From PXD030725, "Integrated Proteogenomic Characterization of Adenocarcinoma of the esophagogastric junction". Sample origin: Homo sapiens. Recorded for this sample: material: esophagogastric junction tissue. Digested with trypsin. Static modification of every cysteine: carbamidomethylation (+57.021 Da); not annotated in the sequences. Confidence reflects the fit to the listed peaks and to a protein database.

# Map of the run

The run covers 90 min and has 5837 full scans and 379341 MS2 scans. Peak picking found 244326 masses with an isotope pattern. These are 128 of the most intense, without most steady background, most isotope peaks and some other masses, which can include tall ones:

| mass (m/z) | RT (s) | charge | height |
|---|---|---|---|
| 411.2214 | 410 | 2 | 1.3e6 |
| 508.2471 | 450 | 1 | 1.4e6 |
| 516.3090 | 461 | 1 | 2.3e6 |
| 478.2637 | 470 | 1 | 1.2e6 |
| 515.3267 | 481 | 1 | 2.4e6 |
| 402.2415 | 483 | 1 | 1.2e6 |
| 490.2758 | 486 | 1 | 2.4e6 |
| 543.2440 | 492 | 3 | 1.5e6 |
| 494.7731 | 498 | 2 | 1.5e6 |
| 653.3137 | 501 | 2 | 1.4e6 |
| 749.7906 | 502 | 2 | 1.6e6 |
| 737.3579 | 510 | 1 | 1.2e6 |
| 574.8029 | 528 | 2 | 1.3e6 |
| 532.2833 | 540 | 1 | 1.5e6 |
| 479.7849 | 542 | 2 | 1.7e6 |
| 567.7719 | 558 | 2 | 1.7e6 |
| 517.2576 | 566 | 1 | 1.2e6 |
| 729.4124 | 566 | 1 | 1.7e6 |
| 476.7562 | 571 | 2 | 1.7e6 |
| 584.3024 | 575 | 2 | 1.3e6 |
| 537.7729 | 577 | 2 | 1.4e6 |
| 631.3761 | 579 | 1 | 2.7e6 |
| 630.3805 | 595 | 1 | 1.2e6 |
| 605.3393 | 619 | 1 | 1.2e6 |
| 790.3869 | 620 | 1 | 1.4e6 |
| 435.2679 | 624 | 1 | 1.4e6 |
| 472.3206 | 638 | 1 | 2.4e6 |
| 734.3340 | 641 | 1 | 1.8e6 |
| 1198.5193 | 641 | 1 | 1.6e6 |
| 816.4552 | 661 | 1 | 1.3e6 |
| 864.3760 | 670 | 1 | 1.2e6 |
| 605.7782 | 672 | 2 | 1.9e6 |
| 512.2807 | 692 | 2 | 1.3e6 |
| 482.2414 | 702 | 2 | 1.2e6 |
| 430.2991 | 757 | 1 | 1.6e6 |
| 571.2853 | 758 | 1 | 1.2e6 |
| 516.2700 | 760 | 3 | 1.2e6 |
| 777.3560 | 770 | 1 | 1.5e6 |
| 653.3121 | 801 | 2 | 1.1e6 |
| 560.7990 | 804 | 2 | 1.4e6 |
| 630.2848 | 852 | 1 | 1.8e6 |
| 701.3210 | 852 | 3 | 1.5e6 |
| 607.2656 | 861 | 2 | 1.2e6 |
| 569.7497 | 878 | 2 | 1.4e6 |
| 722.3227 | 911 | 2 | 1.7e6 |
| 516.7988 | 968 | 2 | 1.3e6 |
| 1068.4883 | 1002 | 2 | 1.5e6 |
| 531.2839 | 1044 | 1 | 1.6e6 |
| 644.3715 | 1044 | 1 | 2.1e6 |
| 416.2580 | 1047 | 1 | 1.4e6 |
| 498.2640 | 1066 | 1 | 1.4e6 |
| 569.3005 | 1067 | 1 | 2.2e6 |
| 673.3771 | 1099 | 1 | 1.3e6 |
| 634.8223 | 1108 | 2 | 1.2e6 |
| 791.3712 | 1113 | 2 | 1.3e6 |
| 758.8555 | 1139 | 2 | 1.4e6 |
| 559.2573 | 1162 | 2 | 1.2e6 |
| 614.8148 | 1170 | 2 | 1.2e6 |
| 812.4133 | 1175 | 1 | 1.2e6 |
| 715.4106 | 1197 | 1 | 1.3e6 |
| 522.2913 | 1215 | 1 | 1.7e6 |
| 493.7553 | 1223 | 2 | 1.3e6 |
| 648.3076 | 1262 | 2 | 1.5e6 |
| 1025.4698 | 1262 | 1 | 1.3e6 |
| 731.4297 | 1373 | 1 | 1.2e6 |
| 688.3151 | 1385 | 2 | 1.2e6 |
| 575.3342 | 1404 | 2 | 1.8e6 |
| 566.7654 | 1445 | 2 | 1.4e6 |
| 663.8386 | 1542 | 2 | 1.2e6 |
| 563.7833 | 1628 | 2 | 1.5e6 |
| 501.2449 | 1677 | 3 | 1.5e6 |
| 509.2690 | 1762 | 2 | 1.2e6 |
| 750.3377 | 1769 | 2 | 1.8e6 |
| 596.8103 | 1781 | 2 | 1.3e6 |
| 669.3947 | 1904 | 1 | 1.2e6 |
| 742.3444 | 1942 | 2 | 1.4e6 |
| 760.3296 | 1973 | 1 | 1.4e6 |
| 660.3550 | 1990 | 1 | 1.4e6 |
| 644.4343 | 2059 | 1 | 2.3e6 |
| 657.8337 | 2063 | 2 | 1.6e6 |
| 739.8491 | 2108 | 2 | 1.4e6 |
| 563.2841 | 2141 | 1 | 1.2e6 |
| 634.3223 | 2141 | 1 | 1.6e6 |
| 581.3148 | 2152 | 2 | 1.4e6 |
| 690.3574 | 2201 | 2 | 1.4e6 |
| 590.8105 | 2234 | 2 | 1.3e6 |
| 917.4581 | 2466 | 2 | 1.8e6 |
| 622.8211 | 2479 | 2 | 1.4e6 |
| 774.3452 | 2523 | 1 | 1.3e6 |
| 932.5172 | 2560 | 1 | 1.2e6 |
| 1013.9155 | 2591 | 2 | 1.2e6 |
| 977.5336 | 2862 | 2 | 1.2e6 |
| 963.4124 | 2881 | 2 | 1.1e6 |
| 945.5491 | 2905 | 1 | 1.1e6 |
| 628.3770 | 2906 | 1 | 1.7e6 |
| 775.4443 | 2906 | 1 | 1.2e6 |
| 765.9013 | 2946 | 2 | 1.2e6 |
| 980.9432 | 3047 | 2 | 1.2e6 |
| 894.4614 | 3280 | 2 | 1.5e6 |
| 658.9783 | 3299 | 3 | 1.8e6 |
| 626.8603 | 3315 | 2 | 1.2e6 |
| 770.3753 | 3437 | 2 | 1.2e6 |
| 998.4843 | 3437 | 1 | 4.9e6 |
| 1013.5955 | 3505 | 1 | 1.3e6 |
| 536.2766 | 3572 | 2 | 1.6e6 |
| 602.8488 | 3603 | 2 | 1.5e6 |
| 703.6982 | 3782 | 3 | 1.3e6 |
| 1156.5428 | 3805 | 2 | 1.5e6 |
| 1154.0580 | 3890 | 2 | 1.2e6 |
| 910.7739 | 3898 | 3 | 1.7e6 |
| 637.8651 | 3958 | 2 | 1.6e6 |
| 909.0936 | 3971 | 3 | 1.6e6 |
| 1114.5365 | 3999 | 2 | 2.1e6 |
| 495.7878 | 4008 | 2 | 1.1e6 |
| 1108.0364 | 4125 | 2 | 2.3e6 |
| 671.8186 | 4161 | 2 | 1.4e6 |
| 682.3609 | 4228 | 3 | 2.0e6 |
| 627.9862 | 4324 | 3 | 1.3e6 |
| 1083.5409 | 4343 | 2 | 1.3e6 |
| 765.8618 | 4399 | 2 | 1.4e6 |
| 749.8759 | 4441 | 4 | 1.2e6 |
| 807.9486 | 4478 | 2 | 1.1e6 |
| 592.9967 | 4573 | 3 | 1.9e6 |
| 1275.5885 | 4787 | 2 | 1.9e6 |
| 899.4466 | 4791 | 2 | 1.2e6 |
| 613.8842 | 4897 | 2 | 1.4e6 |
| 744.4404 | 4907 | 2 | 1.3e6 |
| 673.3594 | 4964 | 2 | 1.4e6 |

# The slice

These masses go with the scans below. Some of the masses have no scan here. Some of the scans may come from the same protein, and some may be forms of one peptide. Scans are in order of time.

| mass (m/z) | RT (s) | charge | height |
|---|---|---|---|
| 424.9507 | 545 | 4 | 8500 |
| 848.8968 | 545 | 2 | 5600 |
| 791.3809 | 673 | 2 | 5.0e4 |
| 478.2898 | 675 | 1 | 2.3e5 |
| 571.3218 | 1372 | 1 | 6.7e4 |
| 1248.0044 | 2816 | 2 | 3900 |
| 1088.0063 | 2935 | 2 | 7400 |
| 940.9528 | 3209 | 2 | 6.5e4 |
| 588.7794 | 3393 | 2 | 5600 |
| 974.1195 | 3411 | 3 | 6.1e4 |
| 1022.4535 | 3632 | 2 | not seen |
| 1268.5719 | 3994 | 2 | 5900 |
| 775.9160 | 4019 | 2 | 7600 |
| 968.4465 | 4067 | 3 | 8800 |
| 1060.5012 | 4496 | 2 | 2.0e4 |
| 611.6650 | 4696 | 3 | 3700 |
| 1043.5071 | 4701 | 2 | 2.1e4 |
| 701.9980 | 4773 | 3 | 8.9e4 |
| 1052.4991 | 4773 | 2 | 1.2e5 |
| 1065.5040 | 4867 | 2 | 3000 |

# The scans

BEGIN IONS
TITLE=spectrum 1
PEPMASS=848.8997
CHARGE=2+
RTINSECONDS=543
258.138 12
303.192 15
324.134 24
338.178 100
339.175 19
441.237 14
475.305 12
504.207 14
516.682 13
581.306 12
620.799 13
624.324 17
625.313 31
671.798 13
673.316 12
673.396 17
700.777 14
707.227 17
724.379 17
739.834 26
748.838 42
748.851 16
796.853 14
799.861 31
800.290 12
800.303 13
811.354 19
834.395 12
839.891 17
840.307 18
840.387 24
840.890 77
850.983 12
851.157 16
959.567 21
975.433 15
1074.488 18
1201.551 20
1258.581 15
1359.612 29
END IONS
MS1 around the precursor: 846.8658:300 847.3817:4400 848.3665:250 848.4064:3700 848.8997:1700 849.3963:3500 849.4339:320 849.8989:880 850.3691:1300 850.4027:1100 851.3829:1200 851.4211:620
Assignments: y4 581.306, y6 +DD 811.354, y9 +QVY 1201.551, y10 +G 1258.581, y12++ +HT 748.838, b3 +VTH 338.178, b12 1359.612, y12-H2O++ 739.834, b12-NH3++ 671.798, p-H2O++ 839.891, p-NH3++ 840.387
Plausible peptides:
1. VTHTGQVYDDKDYR (confident, 99%)

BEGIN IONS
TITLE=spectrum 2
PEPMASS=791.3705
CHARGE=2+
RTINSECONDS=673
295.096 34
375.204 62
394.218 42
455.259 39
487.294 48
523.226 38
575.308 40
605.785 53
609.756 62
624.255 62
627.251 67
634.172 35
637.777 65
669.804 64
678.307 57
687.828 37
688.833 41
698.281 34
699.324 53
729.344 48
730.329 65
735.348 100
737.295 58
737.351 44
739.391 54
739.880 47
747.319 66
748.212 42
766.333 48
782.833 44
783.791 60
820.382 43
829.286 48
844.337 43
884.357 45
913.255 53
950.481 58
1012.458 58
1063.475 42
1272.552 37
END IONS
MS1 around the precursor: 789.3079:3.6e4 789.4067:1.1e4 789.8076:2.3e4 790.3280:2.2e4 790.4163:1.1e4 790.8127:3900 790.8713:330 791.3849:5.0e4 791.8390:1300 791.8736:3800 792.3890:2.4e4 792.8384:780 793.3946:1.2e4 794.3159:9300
Assignments: y7 884.357, y8 +K 1012.458, b4 455.259, b11 1272.552
Plausible peptides:
1. VQINDKDDTNEYK (probable, 90%)

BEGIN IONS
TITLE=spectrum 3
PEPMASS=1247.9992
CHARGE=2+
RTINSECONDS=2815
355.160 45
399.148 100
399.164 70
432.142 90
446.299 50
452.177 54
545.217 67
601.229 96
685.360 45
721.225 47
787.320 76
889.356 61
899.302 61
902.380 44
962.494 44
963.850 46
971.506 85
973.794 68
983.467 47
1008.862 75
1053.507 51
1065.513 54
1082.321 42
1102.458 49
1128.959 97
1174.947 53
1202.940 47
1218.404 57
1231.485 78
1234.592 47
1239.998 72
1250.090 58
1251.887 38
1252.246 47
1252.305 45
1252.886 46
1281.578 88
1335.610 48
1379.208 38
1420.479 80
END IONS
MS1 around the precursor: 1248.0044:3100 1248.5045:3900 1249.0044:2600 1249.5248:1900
Assignments: y4 446.299, y12 1335.610, b4 399.148, b6 +AM 601.229, b5-H2O 452.177
Plausible peptides:
1. GPDEAMEDGEEGSDDEAEWVVTK (possible, 60%)

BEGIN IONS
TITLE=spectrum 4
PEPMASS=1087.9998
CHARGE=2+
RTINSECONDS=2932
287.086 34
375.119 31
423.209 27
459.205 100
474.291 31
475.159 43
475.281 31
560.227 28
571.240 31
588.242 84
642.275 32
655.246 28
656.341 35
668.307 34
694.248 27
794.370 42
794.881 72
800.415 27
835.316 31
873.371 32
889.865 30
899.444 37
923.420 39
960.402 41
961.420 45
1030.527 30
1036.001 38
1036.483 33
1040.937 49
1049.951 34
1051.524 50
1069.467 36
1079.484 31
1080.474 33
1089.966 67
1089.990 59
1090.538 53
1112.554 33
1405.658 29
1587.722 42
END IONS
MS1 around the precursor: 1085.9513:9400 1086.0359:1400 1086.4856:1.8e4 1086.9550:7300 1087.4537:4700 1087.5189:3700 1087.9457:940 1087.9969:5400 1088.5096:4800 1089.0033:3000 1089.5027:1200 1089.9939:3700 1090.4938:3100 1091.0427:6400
Assignments: y4 474.291, y6 +YY 800.415, y14 1587.722, y14++ 794.370, y16++ +EE 923.420, b4 459.205, b5 +E 588.242, b8 +PST 873.371, b9 +S 960.402, p-NH3++ 1079.484, internal TDEE 475.159
Plausible peptides:
1. LTDEEPSTSGEQTYYDLVK (likely, 80%)

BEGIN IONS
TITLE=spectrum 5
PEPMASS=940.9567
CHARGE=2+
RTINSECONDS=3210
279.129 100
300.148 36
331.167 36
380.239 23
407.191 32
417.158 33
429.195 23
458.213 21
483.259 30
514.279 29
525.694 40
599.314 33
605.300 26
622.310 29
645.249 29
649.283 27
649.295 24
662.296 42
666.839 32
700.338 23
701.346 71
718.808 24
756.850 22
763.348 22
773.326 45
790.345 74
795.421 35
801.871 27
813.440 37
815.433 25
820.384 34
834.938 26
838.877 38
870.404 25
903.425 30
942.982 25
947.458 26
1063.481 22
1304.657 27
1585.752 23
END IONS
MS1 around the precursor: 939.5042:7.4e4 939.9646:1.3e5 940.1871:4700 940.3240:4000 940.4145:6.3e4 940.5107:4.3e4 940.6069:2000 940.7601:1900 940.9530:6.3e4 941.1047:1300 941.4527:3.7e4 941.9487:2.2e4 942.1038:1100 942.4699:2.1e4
Assignments: y2 +PY 279.129, y3 +Q 407.191, y5 +QN 649.295, b3 +VAE 300.148, b5 +IT 514.279, b7 +GE 700.338, b8 +I 813.440, b8-H2O 795.421, b14-NH3 1585.752
Plausible peptides:
1. VAEITGEIQQYQNQPY (probable, 90%)

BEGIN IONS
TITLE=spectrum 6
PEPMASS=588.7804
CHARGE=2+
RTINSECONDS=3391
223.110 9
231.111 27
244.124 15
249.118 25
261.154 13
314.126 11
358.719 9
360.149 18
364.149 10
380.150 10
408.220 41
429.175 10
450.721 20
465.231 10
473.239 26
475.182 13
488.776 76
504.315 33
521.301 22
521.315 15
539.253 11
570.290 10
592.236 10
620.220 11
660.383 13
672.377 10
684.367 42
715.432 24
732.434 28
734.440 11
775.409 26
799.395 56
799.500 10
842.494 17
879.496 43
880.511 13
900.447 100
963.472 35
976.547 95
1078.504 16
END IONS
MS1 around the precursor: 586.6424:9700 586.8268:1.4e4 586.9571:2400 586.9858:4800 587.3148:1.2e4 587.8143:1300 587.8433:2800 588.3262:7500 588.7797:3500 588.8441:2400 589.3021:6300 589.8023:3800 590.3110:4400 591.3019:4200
Assignments: y2 +NK 261.154, y3 +F 408.220, y4 +L 521.315, y5 +Y 684.367, y6 +D 799.395, y7 +T 900.447, y7++ 450.721, y2-NH3 244.124, b3-H2O 360.149, b4-H2O 475.182, a2 249.118, internal FTD 364.149
Plausible peptides:
1. EFTDYLFNK (confident, 99%)

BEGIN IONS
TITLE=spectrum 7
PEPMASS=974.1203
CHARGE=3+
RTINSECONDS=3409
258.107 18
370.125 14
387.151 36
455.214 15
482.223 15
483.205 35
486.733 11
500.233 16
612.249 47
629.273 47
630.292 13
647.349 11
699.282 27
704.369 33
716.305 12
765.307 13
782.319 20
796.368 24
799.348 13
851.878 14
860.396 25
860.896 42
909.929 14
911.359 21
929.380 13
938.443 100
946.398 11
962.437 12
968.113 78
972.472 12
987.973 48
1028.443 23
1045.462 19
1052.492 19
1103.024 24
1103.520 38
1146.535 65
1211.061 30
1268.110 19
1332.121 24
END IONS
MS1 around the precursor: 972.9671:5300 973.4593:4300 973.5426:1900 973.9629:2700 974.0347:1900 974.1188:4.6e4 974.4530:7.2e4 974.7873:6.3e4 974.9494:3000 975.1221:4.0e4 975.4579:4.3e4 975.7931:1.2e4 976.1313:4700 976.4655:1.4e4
Assignments: y5 647.349, y6 +G 704.369, y8 +HM 972.472, y8++ 486.733, y11++ +EGT 630.292, y15++ 796.368, y16++ +Q 860.396, y17++ +V 909.929, y18++ +G 938.443, y19++ +V 987.973, y20++ +E 1052.492, y21++ +T 1103.024, y22++ +S 1146.535, y23++ +E 1211.061, y25++ +EL 1332.121, b2 +QE 258.107, b3 +E 387.151, b4 +L 500.233, b5 +E 629.273, b6 +S 716.305, b8 +TE 946.398, b9 +V 1045.462, y16-NH3++ 851.878, b3-NH3 370.125, b4-H2O 482.223, b4-NH3 483.205, b5-NH3 612.249, b6-NH3 699.282, b7-H2O 799.348, b8-NH3 929.380, b9-NH3 1028.443, p-H2O+++ 968.113, y16++ 13C 860.896, y21++ 13C 1103.520
Plausible peptides:
1. QEELESTEVGVQGGAFEGTHMGPFVER (confident, 99%)

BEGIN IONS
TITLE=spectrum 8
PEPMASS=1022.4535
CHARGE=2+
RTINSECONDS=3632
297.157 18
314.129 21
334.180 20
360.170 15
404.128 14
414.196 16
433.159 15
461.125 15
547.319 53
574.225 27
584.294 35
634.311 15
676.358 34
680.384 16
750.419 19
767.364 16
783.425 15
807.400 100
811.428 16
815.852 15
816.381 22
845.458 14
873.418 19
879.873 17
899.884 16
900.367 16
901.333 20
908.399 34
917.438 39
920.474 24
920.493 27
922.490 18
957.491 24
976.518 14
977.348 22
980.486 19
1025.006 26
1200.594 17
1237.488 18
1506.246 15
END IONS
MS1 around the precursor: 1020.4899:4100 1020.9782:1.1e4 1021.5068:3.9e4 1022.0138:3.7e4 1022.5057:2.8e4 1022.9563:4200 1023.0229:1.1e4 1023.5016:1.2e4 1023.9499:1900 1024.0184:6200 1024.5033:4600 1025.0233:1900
Assignments: y5 547.319, y6 +E 676.358, y7 +M 807.400, y8 +I 920.493, y13++ 815.852, y14++ +Q 879.873, y15++ +G 908.399, b4 414.196, b5 +C 574.225, b8 +CNE 977.348, b10 +FI 1237.488, y15-NH3++ 899.884
Plausible peptides:
1. DIGQCCNEFIMEGTLTR (confident, 99%)

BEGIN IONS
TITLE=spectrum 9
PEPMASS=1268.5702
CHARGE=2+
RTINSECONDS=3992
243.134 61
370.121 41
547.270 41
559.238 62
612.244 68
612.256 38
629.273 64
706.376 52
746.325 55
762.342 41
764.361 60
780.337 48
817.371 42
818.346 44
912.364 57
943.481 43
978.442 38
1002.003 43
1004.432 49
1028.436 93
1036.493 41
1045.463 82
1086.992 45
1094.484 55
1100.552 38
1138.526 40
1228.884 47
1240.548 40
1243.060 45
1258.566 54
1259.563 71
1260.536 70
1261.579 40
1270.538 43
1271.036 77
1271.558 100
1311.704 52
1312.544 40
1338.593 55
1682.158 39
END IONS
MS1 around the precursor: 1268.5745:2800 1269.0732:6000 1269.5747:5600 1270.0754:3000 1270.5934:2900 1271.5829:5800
Assignments: y7 746.325, b5 629.273, b7 +ST 817.371, b9 +EV 1045.463, y9-H2O 1004.432, b3-NH3 370.121, b5-NH3 612.256, b9-NH3 1028.436, p-H2O++ 1259.563
Plausible peptides:
1. QEELESTEVGVQGGAFEGTHMGPF (possible, 45%)

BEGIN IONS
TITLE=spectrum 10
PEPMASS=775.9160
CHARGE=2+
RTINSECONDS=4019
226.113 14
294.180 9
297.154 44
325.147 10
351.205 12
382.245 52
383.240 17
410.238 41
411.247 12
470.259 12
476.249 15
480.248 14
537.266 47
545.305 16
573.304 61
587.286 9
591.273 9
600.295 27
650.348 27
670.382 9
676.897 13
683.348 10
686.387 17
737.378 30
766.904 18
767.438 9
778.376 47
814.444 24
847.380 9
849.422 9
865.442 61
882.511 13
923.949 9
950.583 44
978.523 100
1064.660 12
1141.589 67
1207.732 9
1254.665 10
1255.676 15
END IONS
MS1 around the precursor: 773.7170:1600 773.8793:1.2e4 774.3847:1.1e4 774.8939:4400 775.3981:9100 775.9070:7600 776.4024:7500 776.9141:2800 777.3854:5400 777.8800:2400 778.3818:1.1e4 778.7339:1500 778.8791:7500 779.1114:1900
Assignments: y2 +FK 294.180, y3 +G 351.205, y4 +E 480.248, y5 +G 537.266, y6 +I 650.348, y7 +S 737.378, y8 +Q 865.442, y9 +L 978.523, y10 +Y 1141.589, y11 +L 1254.665, b4 297.154, b5 +L 410.238, b6 +Y 573.304, b7 +L 686.387, b8 +Q 814.444, a5 382.245, a6 545.305, p-H2O++ 766.904
Plausible peptides:
1. PGAALYLQSIGEGFK (confident, 99%)

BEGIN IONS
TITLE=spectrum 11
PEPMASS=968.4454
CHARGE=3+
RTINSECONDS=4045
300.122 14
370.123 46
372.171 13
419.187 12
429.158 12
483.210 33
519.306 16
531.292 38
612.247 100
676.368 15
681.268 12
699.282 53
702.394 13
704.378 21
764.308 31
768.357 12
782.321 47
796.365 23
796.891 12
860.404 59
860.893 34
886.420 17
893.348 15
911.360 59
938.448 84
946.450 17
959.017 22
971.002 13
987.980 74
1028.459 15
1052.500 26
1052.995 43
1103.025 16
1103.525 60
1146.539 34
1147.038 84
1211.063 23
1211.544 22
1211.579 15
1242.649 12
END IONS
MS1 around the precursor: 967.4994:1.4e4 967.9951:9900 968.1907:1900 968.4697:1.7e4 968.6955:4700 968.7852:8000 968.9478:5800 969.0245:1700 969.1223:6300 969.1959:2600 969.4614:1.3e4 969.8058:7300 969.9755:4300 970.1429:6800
Against scan 7, this peptide measures about 17.02 Da lighter. Shared peaks include that scan's y15++, y16++, y18++, y19++, y20++, y21++, y22++ and y23++. Moved by the same mass: scan 7's b3 to 370.123, b4 to 483.210, b5 to 612.247, b6 to 699.282, b9 to 1028.459.
Assignments: y6 704.378, y15++ 796.365, y16++ +Q 860.404, y18++ +GV 938.448, y19++ +V 987.980, y20++ +E 1052.500, y21++ +T 1103.025, y22++ +S 1146.539, y23++ +E 1211.063, b3 +(pyro)-QEE 370.123, b4 +L 483.210, b5 +E 612.247, b6 +S 699.282, b9 +TEV 1028.459, b6-H2O 681.268, b7-H2O 782.321, b8-H2O 911.360, y20++ 13C 1052.995, y22++ 13C 1147.038
Plausible peptides:
1. (pyro)-QEELESTEVGVQGGAFEGTHMGPFVER (probable, 90%)

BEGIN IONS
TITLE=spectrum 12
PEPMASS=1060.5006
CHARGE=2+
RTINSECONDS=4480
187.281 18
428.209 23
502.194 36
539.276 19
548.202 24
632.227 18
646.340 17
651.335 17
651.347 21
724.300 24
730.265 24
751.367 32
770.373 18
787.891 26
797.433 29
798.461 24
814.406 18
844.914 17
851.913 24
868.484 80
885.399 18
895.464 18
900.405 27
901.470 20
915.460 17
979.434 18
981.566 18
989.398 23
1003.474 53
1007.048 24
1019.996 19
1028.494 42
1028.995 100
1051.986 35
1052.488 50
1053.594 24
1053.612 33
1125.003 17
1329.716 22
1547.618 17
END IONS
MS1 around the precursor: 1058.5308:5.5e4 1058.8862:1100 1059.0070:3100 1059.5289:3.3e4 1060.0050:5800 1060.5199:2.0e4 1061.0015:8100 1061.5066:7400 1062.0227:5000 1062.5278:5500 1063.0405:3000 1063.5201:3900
Assignments: y8 868.484, y9 +L 981.566, b5 548.202, b14 1547.618, p-CH4SO++ 1028.494, p-NH3++ 1051.986, p-CH4SO++ 13C 1028.995, p-NH3++ 13C 1052.488
Plausible peptides:
1. DGM(ox)LDDEEFALASHLIEAK (possible, 60%)

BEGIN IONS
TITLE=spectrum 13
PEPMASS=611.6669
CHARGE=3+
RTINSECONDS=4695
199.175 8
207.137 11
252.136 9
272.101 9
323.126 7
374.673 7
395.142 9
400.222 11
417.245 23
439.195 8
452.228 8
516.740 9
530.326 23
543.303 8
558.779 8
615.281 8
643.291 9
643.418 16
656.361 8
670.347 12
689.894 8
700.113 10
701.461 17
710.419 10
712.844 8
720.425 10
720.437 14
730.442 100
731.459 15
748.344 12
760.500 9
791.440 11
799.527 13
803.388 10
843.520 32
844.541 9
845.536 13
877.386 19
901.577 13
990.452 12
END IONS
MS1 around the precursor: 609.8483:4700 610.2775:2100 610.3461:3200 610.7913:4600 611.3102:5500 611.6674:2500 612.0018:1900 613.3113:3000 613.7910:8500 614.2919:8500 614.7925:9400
Assignments: y3 +IER 417.245, y4 +I 530.326, y5 +L 643.418, y6 +S 730.442, y7 +L 843.520, b3 +SFC 395.142, b6 +KPQ 748.344, b6++ 374.673, b7 +E 877.386, b7++ 439.195, b8 +L 990.452, y3-NH3 400.222, y13-NH3++ 791.440
Plausible peptides:
1. SFCKPQELLSLIIER (likely, 70%)
2. SFCKPQELLSLLIER (unlikely, 30%)

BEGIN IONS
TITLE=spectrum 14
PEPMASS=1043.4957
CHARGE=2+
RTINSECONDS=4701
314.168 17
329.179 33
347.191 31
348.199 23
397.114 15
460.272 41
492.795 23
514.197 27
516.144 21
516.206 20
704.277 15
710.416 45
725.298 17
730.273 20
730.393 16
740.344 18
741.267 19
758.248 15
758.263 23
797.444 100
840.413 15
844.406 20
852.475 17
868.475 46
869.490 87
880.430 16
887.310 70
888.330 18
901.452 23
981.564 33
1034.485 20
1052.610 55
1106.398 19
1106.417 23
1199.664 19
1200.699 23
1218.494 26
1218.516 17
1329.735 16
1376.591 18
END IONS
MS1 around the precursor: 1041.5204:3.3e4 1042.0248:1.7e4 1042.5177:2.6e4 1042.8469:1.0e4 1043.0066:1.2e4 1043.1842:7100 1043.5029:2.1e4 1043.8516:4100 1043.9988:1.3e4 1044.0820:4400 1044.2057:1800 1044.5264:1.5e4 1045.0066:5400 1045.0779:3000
Assignments: y3 +EAK 347.191, y4 +I 460.272, y6 +HL 710.416, y7 +S 797.444, y8 +A 868.475, y9 +L 981.564, y10 +A 1052.610, y11 +F 1199.664, y15++ 844.406, b5 514.197, b7 +DE 758.263, b8 +E 887.310, b11 +FAL 1218.494, b13 +AS 1376.591, y3-H2O 329.179, p-H2O++ 1034.485, internal IEA 314.168
Plausible peptides:
1. D(-h2o)GMLDDEEFALASHLIEAK (likely, 70%)
2. DGMLD(-h2o)DEEFALASHLIEAK (unlikely, 10%)

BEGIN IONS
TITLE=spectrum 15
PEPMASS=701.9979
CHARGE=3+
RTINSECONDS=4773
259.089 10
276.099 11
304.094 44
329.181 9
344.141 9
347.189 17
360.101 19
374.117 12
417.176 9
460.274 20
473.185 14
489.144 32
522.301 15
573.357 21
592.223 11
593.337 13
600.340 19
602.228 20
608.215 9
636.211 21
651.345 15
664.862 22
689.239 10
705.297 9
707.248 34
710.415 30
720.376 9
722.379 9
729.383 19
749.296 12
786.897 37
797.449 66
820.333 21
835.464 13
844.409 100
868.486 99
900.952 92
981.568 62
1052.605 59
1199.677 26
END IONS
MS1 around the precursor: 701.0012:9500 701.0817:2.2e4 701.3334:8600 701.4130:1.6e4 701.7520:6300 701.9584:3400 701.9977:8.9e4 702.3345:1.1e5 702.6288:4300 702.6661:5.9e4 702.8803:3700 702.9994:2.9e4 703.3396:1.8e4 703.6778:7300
Assignments: y3 +EAK 347.189, y4 +I 460.274, y5 +L 573.357, y6 +H 710.415, y7 +S 797.449, y8 +A 868.486, y9 +L 981.568, y10 +A 1052.605, y11 +F 1199.677, y11++ 600.340, y12++ +E 664.862, y13++ +E 729.383, y14++ +D 786.897, y15++ +D 844.409, y16++ +L 900.952, b3 +DGM 304.094, b4 +L 417.176, y3-H2O 329.181, y13-H2O++ 720.376, a3 276.099, internal EE 259.089, internal DDE 360.101, internal DEE 374.117, internal LDDE 473.185, internal DDEE 489.144
Plausible peptides:
1. DGMLDDEEFALASHLIEAK (confident, 99%)

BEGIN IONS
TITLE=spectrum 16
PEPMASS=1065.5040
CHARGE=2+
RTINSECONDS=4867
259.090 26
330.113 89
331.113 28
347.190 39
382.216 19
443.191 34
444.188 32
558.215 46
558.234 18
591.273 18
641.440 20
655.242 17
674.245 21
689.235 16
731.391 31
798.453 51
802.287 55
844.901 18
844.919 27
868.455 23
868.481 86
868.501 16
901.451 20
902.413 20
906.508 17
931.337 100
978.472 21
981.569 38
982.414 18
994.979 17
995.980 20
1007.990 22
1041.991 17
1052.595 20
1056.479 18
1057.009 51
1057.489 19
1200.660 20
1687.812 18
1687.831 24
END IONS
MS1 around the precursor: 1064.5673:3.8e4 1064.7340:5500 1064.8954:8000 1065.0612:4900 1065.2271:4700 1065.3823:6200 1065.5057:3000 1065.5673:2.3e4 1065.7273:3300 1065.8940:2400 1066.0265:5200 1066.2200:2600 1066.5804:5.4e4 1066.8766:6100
Against scan 15, this peptide measures about 26.02 Da heavier. Recurring here: scan 15's y3, y8, y9 and y10. Moved by the same mass: scan 15's b3 to 330.113, b4 to 443.191.
Assignments: y3 +EAK 347.190, y8 868.481, y9 +L 981.569, y10 +A 1052.595, y15 1687.812, y18++ +GML 994.979, b3 +(+26)-DGM 330.113, b4 +L 443.191, b5 +D 558.215, b7 +DE 802.287, b8 +E 931.337, b6-H2O 655.242, p-H2O++ 1056.479, p-NH3++ 1057.009, internal EE 259.090
Plausible peptides:
1. (+26)-DGMLDDEEFALASHLIEAK (probable, 90%)

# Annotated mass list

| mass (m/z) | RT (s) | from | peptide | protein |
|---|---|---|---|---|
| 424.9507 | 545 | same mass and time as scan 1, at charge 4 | VTHTGQVYDDKDYR | NDUFS6 |
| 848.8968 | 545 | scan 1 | VTHTGQVYDDKDYR | NDUFS6 |
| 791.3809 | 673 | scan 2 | VQINDKDDTNEYK | SOS1 |
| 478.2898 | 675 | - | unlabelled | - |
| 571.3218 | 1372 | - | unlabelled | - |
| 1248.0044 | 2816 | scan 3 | GPDEAMEDGEEGSDDEAEWVVTK (uncertain) | EHD2, if the peptide is right |
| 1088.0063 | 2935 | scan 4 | LTDEEPSTSGEQTYYDLVK (uncertain) | SOS1, if the peptide is right |
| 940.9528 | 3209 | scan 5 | VAEITGEIQQYQNQPY | SOS1 (or a close relative) |
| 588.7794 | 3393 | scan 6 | EFTDYLFNK | SOS1 (or a close relative) |
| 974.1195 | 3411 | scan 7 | QEELESTEVGVQGGAFEGTHMGPFVER | EHD2 |
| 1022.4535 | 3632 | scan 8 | DIGQCCNEFIMEGTLTR | SOS1 |
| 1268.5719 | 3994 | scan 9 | QEELESTEVGVQGGAFEGTHMGPF (only a guess) | EHD2, if the peptide is right |
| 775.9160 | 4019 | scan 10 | PGAALYLQSIGEGFK | SOS1 |
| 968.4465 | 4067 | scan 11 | (pyro)-QEELESTEVGVQGGAFEGTHMGPFVER | EHD2 |
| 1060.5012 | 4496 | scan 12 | DGM(ox)LDDEEFALASHLIEAK (uncertain) | EHD2, if the peptide is right |
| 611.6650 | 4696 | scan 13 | SFCKPQELLSLIIER (I or L uncertain) | SOS1 (or a close relative) |
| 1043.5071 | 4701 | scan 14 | D(-h2o)GMLDDEEFALASHLIEAK (uncertain) | EHD2, if the peptide is right |
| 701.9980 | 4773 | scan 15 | DGMLDDEEFALASHLIEAK | EHD2 |
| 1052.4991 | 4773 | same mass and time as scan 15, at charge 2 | DGMLDDEEFALASHLIEAK | EHD2 |
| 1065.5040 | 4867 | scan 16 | (+26)-DGMLDDEEFALASHLIEAK | EHD2 |

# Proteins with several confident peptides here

- Scans 2, 5, 6, 8, 10 and 13: 6 peptides of Son of sevenless homolog 1 (SOS1, Q07889). These scans cover residues 318-332, 436-452, 499-511, 633-647, 964-979 and 1004-1012 of its 1333 residues. 3 of the peptides could also come from a close relative. Scan 4 may belong here too.
- Scans 7, 11, 15 and 16: 2 peptides of EH domain-containing protein 2 (EHD2, Q9NZN4). These scans cover residues 399-425 and 498-516 of its 543 residues. Scans 3, 9, 12 and 14 may belong here too.